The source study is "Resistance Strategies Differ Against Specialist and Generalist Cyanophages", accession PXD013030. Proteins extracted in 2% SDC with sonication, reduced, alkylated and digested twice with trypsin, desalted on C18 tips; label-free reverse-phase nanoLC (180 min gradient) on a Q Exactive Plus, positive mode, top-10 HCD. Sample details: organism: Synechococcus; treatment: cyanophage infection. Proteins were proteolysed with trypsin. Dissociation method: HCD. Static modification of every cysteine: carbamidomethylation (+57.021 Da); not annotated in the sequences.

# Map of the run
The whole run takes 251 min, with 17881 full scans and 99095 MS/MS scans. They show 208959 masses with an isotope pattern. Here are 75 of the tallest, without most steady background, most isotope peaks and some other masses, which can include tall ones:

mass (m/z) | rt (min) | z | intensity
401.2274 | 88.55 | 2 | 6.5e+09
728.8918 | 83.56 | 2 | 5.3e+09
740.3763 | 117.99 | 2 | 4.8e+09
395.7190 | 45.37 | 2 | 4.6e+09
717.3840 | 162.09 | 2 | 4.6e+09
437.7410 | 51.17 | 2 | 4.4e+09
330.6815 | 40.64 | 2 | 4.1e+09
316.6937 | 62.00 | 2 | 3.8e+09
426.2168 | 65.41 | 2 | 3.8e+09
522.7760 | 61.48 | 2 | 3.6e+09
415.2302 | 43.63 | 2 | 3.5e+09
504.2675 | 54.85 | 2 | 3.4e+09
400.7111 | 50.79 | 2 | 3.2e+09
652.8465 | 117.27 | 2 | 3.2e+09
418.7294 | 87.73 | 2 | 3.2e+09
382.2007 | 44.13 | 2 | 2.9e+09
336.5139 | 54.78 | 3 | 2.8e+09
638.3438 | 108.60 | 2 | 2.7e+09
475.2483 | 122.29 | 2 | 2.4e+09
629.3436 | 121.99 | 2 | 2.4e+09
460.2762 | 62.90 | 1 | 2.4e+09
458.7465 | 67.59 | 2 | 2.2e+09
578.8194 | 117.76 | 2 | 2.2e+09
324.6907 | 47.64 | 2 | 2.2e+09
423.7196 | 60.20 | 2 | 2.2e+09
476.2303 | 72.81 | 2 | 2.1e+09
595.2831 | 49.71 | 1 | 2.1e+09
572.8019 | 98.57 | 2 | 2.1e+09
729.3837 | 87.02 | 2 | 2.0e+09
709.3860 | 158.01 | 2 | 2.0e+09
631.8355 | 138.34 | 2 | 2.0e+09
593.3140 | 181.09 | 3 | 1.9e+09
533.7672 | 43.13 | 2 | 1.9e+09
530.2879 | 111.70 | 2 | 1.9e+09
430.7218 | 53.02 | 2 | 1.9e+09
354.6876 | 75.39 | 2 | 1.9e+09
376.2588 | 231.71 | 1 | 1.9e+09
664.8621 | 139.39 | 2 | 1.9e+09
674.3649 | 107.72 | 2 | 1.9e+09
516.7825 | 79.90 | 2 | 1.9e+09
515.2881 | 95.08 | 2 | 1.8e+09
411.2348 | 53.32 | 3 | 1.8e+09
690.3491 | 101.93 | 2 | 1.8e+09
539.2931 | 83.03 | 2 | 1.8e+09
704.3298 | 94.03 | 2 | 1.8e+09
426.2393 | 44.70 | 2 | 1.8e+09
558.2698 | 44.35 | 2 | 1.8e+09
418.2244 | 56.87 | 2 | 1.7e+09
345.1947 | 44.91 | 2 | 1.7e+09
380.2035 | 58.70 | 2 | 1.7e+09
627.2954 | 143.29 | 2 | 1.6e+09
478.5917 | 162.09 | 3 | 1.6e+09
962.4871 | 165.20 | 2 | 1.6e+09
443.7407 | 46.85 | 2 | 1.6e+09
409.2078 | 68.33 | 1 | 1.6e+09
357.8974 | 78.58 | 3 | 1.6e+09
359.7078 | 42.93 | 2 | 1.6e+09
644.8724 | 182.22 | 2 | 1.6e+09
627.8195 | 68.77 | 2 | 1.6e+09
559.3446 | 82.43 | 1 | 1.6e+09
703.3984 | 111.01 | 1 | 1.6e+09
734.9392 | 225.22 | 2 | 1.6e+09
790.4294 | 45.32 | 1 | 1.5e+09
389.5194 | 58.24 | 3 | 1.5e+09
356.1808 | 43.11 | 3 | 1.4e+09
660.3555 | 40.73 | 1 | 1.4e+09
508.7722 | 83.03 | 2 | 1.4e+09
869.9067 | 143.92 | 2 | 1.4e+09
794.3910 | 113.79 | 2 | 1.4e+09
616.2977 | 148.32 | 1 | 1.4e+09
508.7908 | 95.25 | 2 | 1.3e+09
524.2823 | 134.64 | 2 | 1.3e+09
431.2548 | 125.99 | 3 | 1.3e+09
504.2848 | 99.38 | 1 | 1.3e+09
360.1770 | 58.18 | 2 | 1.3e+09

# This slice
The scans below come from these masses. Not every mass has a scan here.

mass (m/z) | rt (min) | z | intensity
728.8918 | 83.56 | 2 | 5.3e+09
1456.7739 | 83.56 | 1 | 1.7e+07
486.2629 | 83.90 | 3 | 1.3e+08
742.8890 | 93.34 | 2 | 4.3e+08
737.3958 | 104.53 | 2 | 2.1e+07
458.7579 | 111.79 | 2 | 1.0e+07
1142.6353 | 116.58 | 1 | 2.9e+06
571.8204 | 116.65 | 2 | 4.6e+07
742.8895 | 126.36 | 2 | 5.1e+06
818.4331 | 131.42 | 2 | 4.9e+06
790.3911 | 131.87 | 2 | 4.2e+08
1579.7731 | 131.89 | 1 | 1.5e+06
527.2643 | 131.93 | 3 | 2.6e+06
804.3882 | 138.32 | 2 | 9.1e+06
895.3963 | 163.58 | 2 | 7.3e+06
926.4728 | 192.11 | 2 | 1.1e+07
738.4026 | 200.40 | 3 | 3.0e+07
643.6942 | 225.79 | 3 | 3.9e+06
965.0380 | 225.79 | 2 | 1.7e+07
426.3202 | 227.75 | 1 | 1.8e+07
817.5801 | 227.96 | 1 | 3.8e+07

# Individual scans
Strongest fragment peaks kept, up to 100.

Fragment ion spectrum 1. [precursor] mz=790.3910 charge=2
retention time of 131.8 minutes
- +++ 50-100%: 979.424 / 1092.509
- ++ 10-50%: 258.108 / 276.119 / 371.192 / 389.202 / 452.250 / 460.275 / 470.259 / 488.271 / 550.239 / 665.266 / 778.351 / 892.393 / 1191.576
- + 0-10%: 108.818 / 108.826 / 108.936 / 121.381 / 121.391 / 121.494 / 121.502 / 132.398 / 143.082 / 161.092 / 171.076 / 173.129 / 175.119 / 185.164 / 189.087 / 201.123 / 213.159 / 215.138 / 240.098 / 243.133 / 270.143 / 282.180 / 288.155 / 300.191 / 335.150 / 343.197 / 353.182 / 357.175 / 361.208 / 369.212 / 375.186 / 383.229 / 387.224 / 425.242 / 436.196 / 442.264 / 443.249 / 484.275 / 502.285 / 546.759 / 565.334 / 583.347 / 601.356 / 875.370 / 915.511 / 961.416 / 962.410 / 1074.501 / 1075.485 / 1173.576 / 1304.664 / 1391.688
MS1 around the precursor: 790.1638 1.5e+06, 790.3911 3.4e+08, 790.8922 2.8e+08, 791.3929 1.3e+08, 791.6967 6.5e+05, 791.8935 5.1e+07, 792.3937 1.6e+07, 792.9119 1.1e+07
Possible identities:
1. TSSLVISNLDNTCR (99%)
Ions assigned: y9 1092.509, y8 979.424, y10 1191.576, b4-H2O 371.192, b3-H2O 258.108, b4 389.202, y7 892.393, b5 488.271, y5 665.266, b5-H2O 470.259, y4 550.239, y6 778.351, b3 276.119, a5 460.275, int. SL 201.123, a4 361.208, int. SLV 300.191, b2 189.087, y9-NH3 1075.485, int. SL-CO 173.129, int. LV 213.159, int. SSLV 387.224, b6-H2O 583.347, y3 436.196, y12 1391.688, int. SSL-H2O 270.143, int. LV-CO 185.164, b2-H2O 171.076, y1 175.119, y2 335.150, b6 601.356, int. SSL 288.155, int. SLV-H2O 282.180, y11 1304.664, a2 161.092, y9-H2O 1074.501, y8-H2O 961.416, b9 915.511, y7-NH3 875.370, y9(2+) 546.759, y10-H2O 1173.576

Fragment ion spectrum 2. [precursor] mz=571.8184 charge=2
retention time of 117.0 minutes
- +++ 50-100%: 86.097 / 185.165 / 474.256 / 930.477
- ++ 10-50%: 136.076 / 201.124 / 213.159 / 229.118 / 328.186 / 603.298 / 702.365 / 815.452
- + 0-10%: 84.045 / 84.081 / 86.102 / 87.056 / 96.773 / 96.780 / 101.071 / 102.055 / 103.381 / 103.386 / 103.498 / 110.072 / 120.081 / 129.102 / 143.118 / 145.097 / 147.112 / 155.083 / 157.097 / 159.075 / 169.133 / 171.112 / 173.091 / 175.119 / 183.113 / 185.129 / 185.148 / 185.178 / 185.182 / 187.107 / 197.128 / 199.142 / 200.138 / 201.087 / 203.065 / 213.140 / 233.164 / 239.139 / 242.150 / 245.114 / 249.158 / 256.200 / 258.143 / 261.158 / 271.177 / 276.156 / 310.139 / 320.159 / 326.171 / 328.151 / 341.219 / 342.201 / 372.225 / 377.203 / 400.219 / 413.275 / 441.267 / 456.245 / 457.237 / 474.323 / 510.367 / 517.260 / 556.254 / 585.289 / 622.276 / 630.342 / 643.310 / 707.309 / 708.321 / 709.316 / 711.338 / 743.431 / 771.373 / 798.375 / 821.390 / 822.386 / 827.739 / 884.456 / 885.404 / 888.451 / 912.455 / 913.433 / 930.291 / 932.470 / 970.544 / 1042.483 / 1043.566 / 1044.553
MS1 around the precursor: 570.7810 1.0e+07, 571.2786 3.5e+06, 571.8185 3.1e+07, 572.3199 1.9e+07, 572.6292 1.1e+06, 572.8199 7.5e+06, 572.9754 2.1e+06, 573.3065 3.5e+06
Possible identities:
1. VLDIVEPTEK (99%)
Ions assigned: a2 185.165, y8 930.477, imm L/I 86.097, y4 474.256, b3 328.186, b2 213.159, y6 702.365, y7 815.452, y5 603.298, int. LD 229.118, int. LD-CO 201.124, y1-H2O 129.102, y5-H2O 585.289, y9 1043.566, a4 413.275, y1 147.112, y4-H2O 456.245, imm E-H2O 84.045, b4 441.267, imm K-NH3 84.081, imm E 102.055, int. EPT-H2O 310.139, int. EPT 328.151, int. LDI 342.201, y2 276.156, int. VEP 326.171, y2-H2O 258.143, y3 377.203

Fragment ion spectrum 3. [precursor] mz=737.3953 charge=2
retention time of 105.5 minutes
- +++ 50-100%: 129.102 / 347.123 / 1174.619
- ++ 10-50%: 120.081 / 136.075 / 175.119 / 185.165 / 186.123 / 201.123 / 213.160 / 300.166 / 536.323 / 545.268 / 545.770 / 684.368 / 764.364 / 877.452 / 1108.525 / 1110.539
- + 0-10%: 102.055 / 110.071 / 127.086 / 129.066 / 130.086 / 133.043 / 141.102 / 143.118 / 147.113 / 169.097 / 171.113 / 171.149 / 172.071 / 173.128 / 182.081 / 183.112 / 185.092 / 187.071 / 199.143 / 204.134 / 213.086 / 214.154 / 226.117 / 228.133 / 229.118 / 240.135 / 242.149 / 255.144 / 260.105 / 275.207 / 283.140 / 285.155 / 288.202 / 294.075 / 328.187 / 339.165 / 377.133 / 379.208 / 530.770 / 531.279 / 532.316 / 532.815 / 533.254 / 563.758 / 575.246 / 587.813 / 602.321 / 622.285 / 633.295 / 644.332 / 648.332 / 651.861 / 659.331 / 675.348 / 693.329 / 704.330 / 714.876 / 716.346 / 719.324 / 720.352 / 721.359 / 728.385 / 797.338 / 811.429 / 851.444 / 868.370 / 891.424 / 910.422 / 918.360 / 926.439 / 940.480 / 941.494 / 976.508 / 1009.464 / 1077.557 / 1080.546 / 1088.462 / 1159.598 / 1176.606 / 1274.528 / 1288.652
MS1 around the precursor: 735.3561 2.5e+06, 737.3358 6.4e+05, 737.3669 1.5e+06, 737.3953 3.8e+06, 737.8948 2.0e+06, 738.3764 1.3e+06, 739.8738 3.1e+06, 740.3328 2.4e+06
Possible identities: not identified

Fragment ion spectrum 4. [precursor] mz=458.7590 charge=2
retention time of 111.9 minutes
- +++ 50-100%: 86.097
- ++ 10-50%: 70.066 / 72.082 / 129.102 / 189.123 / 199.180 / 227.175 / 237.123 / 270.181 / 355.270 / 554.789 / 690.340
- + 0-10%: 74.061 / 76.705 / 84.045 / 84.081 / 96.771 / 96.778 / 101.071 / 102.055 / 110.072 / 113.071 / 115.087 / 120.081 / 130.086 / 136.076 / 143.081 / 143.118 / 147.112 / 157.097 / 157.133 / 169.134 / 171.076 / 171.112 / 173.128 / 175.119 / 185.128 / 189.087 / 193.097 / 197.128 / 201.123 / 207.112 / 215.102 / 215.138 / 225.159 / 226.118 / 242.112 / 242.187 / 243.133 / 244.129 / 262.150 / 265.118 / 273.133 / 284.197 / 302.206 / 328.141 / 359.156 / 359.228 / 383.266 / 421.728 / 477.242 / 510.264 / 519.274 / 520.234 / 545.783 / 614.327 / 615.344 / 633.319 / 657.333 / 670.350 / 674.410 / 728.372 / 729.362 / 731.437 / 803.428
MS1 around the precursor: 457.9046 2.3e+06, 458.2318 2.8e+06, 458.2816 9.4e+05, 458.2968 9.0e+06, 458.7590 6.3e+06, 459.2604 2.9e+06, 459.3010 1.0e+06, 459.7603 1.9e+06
Possible identities:
1. LLGLEESR (99%)
Ions assigned: imm L/I 86.097, y6 690.340, a2 199.180, b2 227.175, y1 175.119, b3 284.197, y4 520.234, y7 803.428, y2 262.150, imm E-H2O 84.045, imm E 102.055, y5 633.319

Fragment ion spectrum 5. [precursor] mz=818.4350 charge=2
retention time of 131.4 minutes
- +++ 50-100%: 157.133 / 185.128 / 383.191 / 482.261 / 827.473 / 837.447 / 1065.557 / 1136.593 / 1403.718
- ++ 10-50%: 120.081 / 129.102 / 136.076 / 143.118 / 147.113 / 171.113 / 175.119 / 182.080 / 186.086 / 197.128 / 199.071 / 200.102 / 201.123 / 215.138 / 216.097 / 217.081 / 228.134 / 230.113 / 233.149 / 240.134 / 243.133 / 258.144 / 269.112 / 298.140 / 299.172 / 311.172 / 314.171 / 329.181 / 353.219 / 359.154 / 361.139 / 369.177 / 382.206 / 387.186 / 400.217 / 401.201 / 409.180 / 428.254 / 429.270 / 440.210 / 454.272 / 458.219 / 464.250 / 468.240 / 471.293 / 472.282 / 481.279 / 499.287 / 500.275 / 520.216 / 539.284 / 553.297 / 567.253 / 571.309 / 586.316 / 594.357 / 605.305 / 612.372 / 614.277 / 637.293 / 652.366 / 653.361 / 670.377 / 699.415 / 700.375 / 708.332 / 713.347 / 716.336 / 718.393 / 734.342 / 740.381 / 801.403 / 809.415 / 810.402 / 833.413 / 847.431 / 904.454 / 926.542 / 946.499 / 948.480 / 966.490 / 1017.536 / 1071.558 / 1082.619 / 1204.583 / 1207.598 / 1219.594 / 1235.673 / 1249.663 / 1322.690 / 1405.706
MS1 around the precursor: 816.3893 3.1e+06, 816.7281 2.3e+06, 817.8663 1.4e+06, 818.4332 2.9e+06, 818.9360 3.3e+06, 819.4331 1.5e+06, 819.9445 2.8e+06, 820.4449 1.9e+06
Possible identities:
1. AIESVAVEPSHSPVIT (99%)
Ions assigned: y11 1136.593, b5-H2O 482.261, b2 185.128, y8 837.447, a2 157.133, b14 1403.718, b4-H2O 383.191, y10 1065.557, y9 966.490, b6 571.309, b4 401.201, y2 233.149, int. PSHSPV 605.305, b3 314.171, int. VA-CO 143.118, y2-H2O 215.138, b6-H2O 553.297, y9-H2O 948.480, int. ESVA 387.186, b5 500.275, int. PSHS 409.180, y6 653.361, y13 1322.690, int. SVA-H2O 240.134, int. PV 197.128, int. VA 171.113, b12 1207.598, int. ES-H2O 199.071, int. ES 217.081, b7 670.377, int. IE 243.133, y4 429.270, b7-H2O 652.366, y12 1235.673, int. SVA 258.144

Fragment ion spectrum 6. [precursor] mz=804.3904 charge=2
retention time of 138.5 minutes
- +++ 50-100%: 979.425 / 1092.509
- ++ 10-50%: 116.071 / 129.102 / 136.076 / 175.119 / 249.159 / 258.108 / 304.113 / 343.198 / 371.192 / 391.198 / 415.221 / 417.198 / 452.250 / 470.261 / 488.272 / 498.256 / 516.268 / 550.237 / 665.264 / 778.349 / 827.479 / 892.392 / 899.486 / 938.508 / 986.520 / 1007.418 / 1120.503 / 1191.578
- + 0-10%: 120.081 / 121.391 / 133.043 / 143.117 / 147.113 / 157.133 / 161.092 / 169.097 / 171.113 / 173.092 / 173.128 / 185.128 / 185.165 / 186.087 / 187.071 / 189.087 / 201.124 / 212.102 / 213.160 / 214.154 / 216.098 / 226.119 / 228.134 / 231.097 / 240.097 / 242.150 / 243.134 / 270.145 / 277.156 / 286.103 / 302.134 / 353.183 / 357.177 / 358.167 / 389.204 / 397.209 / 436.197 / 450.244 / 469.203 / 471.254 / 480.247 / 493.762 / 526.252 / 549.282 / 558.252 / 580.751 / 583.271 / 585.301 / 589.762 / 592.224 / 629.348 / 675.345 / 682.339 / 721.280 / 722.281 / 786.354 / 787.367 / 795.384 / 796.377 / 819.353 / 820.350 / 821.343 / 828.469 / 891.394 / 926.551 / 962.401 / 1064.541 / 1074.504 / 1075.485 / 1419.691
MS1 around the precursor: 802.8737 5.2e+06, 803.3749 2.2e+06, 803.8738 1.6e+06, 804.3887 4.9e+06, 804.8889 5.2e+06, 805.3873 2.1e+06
Compared with scan 1, the neutral mass is about 28.00 Da heavier. Recurring here: scan 1's y3, y4, y5, y6, y7, y8, y9 and y10. Shifted by that mass: that scan's b3 to 304.113, b4 to 417.198, b5 to 516.268, b6 to 629.348, y12 to 1419.691.
Possible identities:
1. TSS[+27.9949]LVISNLDNTCR (90%)
Ions assigned: y9 1092.509, y8 979.425, y7 892.392, y5 665.264, b5 516.268, y10 1191.578, b4 417.198, a5 488.272, y1 175.119, y4 550.237, y6 778.349, b3 304.113, int. SS[+27.9949]LV 415.221, b5-H2O 498.256, y9-NH3 1075.485, a4 389.204, int. IS 201.124, b2 189.087, b3-H2O 286.103, precursor-H2O(2+) 795.384, int. LV 213.160, y8-NH3 962.401, y12 1419.691, b6 629.348, a2 161.092, y9-H2O 1074.504, y3 436.197, int. LV-CO 185.165, int. NT 216.098, int. IS-CO 173.128, imm C(cam) 133.043, int. NL 228.134

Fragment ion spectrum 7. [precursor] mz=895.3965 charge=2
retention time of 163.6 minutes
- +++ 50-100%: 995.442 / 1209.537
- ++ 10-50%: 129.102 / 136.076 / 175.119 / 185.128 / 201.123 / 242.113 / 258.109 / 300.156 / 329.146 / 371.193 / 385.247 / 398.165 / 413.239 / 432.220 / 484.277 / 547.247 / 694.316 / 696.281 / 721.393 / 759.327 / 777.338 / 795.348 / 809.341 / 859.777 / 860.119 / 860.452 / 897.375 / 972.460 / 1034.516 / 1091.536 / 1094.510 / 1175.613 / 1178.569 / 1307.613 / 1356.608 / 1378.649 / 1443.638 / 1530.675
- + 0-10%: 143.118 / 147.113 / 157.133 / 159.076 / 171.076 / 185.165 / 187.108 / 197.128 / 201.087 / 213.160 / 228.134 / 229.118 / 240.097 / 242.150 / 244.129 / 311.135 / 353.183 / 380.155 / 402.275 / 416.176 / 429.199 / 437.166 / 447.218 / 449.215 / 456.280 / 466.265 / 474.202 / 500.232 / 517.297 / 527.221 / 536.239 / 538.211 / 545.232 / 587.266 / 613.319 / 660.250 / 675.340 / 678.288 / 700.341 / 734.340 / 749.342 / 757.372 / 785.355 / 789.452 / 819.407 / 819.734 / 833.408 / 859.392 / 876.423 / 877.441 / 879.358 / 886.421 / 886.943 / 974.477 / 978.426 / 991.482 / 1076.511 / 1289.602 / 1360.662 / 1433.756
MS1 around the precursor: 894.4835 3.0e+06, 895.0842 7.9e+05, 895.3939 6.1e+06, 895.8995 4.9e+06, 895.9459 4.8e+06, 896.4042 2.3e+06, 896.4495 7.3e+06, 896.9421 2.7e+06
Possible identities:
1. ASTSSFDVVSDFDRQE (99%)
Ions assigned: y8 995.442, y10 1209.537, y11 1356.608, y9 1094.510, y5 694.316, y6 809.341, y12 1443.638, y3 432.220, b3-H2O 242.113, b4-H2O 329.146, b7 696.281, b8 795.348, y13 1530.675, y4 547.247, y2-H2O 258.109, b8-H2O 777.338, b2 159.076, b5-H2O 416.176, int. SSFD 437.166

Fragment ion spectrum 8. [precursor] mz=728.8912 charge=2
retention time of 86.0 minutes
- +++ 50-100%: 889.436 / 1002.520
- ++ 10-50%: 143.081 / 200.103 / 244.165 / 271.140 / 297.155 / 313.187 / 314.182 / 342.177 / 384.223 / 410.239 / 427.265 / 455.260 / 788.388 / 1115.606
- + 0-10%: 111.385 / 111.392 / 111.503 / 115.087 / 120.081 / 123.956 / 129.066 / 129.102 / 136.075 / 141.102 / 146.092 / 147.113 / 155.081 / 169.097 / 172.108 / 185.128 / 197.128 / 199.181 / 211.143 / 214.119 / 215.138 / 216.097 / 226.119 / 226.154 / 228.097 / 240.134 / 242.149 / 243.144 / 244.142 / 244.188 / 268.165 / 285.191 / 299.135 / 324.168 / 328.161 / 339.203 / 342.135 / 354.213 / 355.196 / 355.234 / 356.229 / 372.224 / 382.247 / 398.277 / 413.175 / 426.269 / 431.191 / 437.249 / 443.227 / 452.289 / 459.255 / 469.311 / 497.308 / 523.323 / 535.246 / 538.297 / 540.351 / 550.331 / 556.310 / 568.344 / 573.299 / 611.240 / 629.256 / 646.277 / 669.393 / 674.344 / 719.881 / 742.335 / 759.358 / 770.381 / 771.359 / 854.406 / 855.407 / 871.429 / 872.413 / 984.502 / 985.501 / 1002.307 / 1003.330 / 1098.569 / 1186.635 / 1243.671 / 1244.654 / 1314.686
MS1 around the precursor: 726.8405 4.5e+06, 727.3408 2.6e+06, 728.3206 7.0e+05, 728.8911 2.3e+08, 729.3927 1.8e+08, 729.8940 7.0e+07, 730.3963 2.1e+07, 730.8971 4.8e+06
Possible identities:
1. AAAGALITNTNSQPK (99%)
Ions assigned: y8 889.436, y9 1002.520, b5 342.177, b6 455.260, y10 1115.606, b4 271.140, y2 244.165, y7 788.388, a5 314.182, int. AAG 200.103, a6 427.265, int. AGAL 313.187, b2 143.081, y12 1243.671, y8-NH3 872.413, y6 674.344, b7 568.344, int. QP 226.119, a4 243.144, int. GAL 242.149, b3 214.119, y9-NH3 985.501, y11 1186.635, a2 115.087, y4 459.255, y5 573.299, y3-NH3 355.196, y9-H2O 984.502, b6-H2O 437.249, int. TN 216.097, y1-H2O 129.102, y3-H2O 354.213, y2-H2O 226.154, a7 540.351, y8-H2O 871.429, int. AG 129.066, int. GALI 355.234, y3 372.224, y1 147.113, b7-H2O 550.331, y7-NH3 771.359, int. IT-H2O 197.128, y10-NH3 1098.569, int. AL 185.128, precursor-H2O(2+) 719.881, b8 669.393, int. IT 215.138, int. TNTN 431.191, y7-H2O 770.381, b5-H2O 324.168

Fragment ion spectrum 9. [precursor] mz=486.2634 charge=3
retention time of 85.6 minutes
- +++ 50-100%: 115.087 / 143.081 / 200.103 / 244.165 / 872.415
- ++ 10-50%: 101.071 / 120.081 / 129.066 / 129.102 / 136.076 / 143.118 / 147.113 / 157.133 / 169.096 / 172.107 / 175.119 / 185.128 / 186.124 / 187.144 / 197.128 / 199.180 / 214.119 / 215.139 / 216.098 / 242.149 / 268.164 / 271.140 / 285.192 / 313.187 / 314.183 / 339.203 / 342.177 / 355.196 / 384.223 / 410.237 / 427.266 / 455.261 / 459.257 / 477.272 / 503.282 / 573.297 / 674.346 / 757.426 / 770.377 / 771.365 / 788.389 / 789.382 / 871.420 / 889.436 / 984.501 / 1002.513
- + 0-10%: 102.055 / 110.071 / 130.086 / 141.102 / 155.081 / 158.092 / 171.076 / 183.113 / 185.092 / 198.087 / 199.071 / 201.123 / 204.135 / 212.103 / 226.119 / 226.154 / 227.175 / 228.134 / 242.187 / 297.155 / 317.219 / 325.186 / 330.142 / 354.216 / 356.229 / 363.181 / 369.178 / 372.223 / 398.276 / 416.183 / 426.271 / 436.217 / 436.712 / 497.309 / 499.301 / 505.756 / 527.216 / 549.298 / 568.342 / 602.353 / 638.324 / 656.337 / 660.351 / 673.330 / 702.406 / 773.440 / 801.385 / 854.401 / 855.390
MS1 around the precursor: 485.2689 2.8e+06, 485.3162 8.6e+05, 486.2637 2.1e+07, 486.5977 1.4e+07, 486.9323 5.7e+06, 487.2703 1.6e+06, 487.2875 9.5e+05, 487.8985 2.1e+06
The same neutral mass as scan 8, at another charge and at about the same time. Shared peaks include scan 8's y2, y3, y4, y5, y6, y7, y8 and y9.
Possible identities:
1. AAAGALITNTNSQPK (99%)
Ions assigned: a2 115.087, b2 143.081, y2 244.165, int. AAG 200.103, y8-NH3 872.415, b6 455.261, y8 889.436, y7 788.389, y5 573.297, b5 342.177, y6 674.346, y8-H2O 871.420, int. AGAL 313.187, int. GAL 242.149, y1-H2O 129.102, a6 427.266, int. TN 216.098, y4 459.257, y1 147.113, y7-NH3 771.365, int. LI-CO 199.180, b4 271.140, int. IT-CO 187.144, int. IT 215.139, b3 214.119, a5 314.183, imm Q 101.071, y9-H2O 984.501, int. AL 185.128, y7-H2O 770.377, int. AG 129.066, y9 1002.513, int. IT-H2O 197.128, int. AL-CO 157.133, y3-NH3 355.196, a3 186.124, y2-H2O 226.154, y1-NH3 130.086, int. QP 226.119, y3-H2O 354.216, y8-H2O(2+) 436.217, int. LI 227.175, y8-NH3(2+) 436.712, y6-H2O 656.337, int. TN-H2O 198.087, y10-H2O(2+) 549.298, b7 568.342, int. NTN 330.142, y3 372.223

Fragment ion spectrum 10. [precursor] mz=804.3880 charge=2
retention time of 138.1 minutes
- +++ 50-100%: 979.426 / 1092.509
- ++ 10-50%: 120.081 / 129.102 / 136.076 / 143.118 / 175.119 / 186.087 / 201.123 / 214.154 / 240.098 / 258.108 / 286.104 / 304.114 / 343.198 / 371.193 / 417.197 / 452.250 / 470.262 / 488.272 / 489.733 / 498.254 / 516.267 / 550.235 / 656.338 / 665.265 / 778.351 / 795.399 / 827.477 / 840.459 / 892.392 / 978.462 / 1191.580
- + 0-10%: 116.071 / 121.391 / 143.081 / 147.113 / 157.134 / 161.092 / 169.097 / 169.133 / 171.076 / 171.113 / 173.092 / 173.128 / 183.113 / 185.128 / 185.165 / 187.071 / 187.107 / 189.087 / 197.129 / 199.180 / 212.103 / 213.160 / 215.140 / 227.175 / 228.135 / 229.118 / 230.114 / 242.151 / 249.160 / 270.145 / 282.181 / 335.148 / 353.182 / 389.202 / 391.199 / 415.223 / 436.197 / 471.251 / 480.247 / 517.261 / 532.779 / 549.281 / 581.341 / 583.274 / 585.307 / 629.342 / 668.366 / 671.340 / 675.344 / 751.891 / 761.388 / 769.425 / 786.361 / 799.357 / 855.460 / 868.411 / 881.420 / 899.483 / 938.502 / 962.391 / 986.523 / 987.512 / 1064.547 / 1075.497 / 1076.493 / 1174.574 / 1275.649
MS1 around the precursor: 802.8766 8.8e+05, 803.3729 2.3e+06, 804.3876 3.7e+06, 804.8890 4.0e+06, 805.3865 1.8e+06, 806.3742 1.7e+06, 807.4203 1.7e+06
Same precursor as scan 6 and at about the same time. The peaks in common include scan 6's y3, y4, y5, y6, y7, y8, y9 and y10.
Possible identities:
1. TSS[+27.9949]LVISNLDNTCR (85%)
Ions assigned: y9 1092.509, y8 979.426, y7 892.392, y10 1191.580, b5 516.267, y5 665.265, y1 175.119, b4 417.197, y4 550.235, a5 488.272, b3 304.114, y6 778.351, int. IS 201.123, b5-H2O 498.254, b3-H2O 286.104, int. LV 213.160, int. LV-CO 185.165, b2 189.087, a4 389.202, y8-NH3 962.391, y3 436.197, int. NL 228.135, int. IS-CO 173.128, y2 335.148, b2-H2O 171.076, int. IS-H2O 183.113, int. S[+27.9949]L 229.118, a2 161.092

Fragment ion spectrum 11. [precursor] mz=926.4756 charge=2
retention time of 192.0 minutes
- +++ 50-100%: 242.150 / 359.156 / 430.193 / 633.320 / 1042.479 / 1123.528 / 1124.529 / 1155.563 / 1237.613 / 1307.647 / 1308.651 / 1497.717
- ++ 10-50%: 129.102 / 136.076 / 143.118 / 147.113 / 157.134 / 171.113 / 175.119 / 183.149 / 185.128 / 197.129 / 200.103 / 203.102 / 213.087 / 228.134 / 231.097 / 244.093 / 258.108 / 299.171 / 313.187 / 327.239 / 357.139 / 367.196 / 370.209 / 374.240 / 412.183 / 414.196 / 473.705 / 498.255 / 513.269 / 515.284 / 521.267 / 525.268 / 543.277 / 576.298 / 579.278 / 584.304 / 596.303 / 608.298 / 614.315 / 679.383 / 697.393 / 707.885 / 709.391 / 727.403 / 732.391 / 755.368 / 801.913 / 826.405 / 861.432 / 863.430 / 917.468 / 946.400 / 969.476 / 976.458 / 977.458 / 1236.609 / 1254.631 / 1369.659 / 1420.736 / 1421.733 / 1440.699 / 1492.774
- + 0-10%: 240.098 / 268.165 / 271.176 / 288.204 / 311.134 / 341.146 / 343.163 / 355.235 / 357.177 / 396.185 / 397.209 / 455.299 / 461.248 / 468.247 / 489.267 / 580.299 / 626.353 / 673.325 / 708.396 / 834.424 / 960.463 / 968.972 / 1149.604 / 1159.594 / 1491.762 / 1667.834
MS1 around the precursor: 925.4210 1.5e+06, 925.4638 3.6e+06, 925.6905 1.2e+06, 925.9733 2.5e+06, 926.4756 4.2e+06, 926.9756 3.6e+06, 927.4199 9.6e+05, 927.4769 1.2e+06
Possible identities:
1. AIGLGADVIDTAFSGTTSR (99%)
Ions assigned: y11 1155.563, y10 1042.479, y12-NH3 1237.613, b3 242.150, y15 1497.717, y13 1369.659, y12 1254.631, y7 755.368, y8 826.405, a2 157.134, b2 185.128, y1 175.119, y6 608.298, a4 327.239, y14 1440.699, int. GLGA 299.171, b8 697.393, y5 521.267, int. GLG 228.134, b8-H2O 679.383, precursor-H2O(2+) 917.468, int. GAD 244.093, int. GADV 343.163, y17 1667.834, b4 355.235, int. LGAD 357.177

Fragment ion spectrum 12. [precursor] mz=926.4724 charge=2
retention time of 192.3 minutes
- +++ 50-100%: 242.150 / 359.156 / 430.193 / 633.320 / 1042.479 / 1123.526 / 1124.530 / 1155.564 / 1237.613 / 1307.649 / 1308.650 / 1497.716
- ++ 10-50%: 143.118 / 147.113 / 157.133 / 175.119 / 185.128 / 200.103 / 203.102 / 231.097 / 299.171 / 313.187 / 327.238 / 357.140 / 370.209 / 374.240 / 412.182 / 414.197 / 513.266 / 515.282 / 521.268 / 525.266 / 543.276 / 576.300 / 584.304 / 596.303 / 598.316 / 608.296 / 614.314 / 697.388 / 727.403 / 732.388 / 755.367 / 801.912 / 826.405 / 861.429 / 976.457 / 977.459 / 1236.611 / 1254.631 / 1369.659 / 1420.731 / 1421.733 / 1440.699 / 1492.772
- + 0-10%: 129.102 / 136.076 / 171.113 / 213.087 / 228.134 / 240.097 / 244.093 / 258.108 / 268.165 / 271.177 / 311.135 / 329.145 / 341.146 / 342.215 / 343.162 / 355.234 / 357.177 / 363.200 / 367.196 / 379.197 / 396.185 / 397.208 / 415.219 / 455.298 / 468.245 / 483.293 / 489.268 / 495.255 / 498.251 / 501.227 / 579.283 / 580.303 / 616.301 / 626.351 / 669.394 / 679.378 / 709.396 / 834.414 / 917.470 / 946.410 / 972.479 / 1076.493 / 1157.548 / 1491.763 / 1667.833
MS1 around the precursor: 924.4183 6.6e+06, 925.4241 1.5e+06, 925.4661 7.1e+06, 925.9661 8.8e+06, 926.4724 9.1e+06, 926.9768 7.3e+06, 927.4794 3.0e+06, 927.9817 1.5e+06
Same precursor as scan 11 and at about the same time. Shared peaks include that scan's y8, y10, y11, y12, y13, y14, y15 and y17.
Possible identities:
1. AIGLGADVIDTAFSGTTSR (99%)
Ions assigned: y11 1155.564, y12-NH3 1237.613, y10 1042.479, y15 1497.716, b3 242.150, y12-H2O 1236.611, y13 1369.659, y7 755.367, y12 1254.631, y6 608.296, a2 157.133, b2 185.128, y8 826.405, a4 327.238, b8 697.388, int. GLGA 299.171, y14 1440.699, b7 598.316, y5 521.268, y1 175.119, y17 1667.833, int. GLG 228.134, b8-H2O 679.378, precursor-H2O(2+) 917.470, a6 455.298, b4 355.234, int. GAD 244.093, int. GADV 343.162, a8 669.394, y17(2+) 834.414, int. LGAD 357.177, b7-H2O 580.303, b6 483.293, y3 363.200

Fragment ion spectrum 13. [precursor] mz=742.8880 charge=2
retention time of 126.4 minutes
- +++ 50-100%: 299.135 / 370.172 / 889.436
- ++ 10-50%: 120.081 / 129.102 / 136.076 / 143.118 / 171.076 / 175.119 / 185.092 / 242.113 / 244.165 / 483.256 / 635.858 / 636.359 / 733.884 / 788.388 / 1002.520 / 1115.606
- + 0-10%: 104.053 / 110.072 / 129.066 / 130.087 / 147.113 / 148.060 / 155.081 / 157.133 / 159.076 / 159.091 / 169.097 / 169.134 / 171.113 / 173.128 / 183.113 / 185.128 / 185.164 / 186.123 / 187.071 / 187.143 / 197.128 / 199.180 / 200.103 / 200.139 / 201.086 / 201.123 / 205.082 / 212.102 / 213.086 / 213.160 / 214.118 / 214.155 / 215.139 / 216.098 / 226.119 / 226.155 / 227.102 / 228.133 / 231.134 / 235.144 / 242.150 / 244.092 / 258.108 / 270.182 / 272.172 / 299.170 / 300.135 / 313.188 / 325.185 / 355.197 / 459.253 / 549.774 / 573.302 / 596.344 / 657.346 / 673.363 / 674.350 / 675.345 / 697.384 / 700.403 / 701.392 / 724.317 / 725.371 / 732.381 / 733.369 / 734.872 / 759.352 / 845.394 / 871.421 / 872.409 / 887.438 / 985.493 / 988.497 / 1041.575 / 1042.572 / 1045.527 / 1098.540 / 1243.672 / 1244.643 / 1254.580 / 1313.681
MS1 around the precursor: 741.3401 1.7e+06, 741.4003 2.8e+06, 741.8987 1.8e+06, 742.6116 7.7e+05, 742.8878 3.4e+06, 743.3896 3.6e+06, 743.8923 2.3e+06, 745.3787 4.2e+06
Compared with scan 9, this peptide measures about 27.99 Da heavier. The peaks in common include that scan's y1, y2, y4, y5, y6, y7, y8 and y9. Moved by the same mass: scan 9's b2 to 171.076, b3 to 242.113, b4 to 299.135, b5 to 370.172, b6 to 483.256.
Possible identities:
1. [+27.9949]-AAAGALITNTNSQPK (90%)
Ions assigned: b5 370.172, b4 299.135, y8 889.436, y9 1002.520, b6 483.256, y2 244.165, precursor-H2O(2+) 733.884, y1-H2O 129.102, b3 242.113, y10 1115.606, y7 788.388, b2 171.076, y1 147.113, y8-NH3 872.409, y6 674.350, int. GAL 242.150, y9-NH3 985.493, a3 214.118, b7 596.344, int. AAG 200.103, y2-H2O 226.155, y12 1243.672, int. TN 216.098, int. IT-H2O 197.128, int. IT 215.139, y1-NH3 130.087, int. AG 129.066, y4 459.253, y8-H2O 871.421, int. AGAL 313.188, int. QP 226.119, y3-NH3 355.197, int. IT-CO 187.143, y5 573.302, int. AL-CO 157.133, int. AL 185.128, b8 697.384

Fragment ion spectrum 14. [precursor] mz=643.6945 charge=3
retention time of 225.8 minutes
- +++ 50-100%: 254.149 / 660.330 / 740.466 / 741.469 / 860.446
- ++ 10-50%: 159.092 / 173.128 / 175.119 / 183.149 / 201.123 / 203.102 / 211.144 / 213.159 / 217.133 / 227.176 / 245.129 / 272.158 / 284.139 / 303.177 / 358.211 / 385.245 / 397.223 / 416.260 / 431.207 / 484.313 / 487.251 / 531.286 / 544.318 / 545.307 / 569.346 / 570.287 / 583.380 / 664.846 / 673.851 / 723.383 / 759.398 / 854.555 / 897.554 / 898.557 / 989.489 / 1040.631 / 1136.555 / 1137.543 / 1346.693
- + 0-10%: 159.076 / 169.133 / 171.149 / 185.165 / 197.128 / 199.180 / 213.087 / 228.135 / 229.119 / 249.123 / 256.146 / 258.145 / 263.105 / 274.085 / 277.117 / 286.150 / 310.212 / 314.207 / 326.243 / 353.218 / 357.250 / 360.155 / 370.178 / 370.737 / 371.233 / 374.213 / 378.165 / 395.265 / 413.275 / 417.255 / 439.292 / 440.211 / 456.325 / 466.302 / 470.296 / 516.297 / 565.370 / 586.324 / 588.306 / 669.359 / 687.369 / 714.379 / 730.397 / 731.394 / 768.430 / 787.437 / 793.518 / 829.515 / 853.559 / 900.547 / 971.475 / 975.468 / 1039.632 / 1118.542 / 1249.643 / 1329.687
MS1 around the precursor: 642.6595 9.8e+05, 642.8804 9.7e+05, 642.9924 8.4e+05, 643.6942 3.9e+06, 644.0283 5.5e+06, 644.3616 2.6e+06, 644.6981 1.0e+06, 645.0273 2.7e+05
Possible identities:
1. ASLLVVPLFETVEDLQR (99%)
Ions assigned: y5 660.330, y7 860.446, b3-H2O 254.149, y6 759.398, y11(2+) 673.851, y9 1136.555, y4 531.286, y8 989.489, int. PL-CO 183.149, int. PL 211.144, b4 385.245, b3 272.158, y3 416.260, b5 484.313, y1 175.119, int. PLFE 487.251, y11-H2O(2+) 664.846, y11 1346.693, b6 583.380, y2 303.177, int. SL-CO 173.128, int. LV 213.159, int. SL 201.123, int. PLF 358.211, int. LL 227.176, y12(2+) 723.383, int. FE 277.117, y8-H2O 971.475, y9-H2O 1118.542, int. LL-CO 199.180, b5-H2O 466.302, a4 357.250, int. PLFETV 687.369, int. VP 197.128, b2 159.076, int. LV-CO 185.165, y12-H2O(2+) 714.379, b6-H2O 565.370, y2-NH3 286.150, int. PLFET 588.306, int. LLV 326.243, y10 1249.643, int. SLL 314.207, int. FET-H2O 360.155, int. SLLV 413.275, int. VPL 310.212, b8 793.518, int. VE 229.119, int. FET 378.165, int. FE-CO 249.123, int. VP-CO 169.133

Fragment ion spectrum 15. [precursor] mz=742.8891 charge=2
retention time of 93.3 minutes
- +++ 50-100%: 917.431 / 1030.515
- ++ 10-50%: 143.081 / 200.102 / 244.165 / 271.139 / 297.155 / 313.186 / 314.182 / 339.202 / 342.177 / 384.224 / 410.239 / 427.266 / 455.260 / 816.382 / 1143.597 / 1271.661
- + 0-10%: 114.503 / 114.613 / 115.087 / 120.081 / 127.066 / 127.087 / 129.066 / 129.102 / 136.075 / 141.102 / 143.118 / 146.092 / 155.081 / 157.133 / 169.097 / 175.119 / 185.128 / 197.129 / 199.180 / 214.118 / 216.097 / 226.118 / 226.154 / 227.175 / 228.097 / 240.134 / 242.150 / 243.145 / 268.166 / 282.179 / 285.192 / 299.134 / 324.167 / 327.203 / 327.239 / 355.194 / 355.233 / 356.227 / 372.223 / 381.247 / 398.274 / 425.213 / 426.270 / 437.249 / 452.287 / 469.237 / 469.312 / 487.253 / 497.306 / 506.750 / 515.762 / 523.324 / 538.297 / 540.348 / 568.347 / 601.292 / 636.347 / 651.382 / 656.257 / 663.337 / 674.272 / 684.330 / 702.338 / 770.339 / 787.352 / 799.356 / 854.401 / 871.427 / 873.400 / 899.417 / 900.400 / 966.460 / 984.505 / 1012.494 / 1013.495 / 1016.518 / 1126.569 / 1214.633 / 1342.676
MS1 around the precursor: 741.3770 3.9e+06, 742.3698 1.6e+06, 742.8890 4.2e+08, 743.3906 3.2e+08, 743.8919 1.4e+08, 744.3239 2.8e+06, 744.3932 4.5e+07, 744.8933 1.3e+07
Against scan 9, the neutral mass is about 28.00 Da heavier. Recurring here: scan 9's b2, b3, b4, b5, b6, b7, y2 and y3. Shifted by that mass: scan 9's y4 to 487.253, y5 to 601.292, y6 to 702.338, y7 to 816.382, y8 to 917.431.
Possible identities:
1. AAAGALITNTNS[+27.9949]QPK (90%)
Ions assigned: y8 917.431, y9 1030.515, b5 342.177, b6 455.260, y10 1143.597, b4 271.139, y7 816.382, a5 314.182, a6 427.266, int. AAG 200.102, y2 244.165, b2 143.081, int. AGAL 313.186, y12 1271.661, y11 1214.633, int. GAL 242.150, int. QP 226.118, y6 702.338, y8-NH3 900.400, b3 214.118, a4 243.145, b7 568.347, a2 115.087, y9-NH3 1013.495, y8-H2O 899.417, y5 601.292, a7 540.348, int. LI-CO 199.180, y2-H2O 226.154, int. AG 129.066, int. TN 216.097, int. AL 185.128, y7-NH3 799.356, int. LI 227.175, y1-H2O 129.102, y10-NH3 1126.569, y4 487.253, y3 372.223, y3-NH3 355.194, b6-H2O 437.249, y9-H2O 1012.494, y6-H2O 684.330, b5-H2O 324.167, y9(2+) 515.762, int. GALI 355.233, y4-H2O 469.237, b8-H2O 651.382, y13-NH3(2+) 663.337, int. AL-CO 157.133, y9-H2O(2+) 506.750

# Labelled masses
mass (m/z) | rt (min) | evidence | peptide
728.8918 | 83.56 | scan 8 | AAAGALITNTNSQPK
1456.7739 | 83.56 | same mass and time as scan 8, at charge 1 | AAAGALITNTNSQPK
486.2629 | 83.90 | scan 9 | AAAGALITNTNSQPK
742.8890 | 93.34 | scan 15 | AAAGALITNTNS[+27.9949]QPK
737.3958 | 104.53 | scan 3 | unlabelled
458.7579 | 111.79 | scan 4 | LLGLEESR
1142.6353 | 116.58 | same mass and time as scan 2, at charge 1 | VLDIVEPTEK
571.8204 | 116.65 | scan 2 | VLDIVEPTEK
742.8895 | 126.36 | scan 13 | [+27.9949]-AAAGALITNTNSQPK
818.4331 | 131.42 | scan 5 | AIESVAVEPSHSPVIT
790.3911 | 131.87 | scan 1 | TSSLVISNLDNTCR
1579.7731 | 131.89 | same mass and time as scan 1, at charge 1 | TSSLVISNLDNTCR
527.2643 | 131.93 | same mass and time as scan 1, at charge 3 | TSSLVISNLDNTCR
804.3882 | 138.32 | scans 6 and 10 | TSS[+27.9949]LVISNLDNTCR
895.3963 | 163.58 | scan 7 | ASTSSFDVVSDFDRQE
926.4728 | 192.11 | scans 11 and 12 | AIGLGADVIDTAFSGTTSR
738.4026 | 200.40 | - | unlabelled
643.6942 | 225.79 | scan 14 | ASLLVVPLFETVEDLQR
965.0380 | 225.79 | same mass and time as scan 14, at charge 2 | ASLLVVPLFETVEDLQR
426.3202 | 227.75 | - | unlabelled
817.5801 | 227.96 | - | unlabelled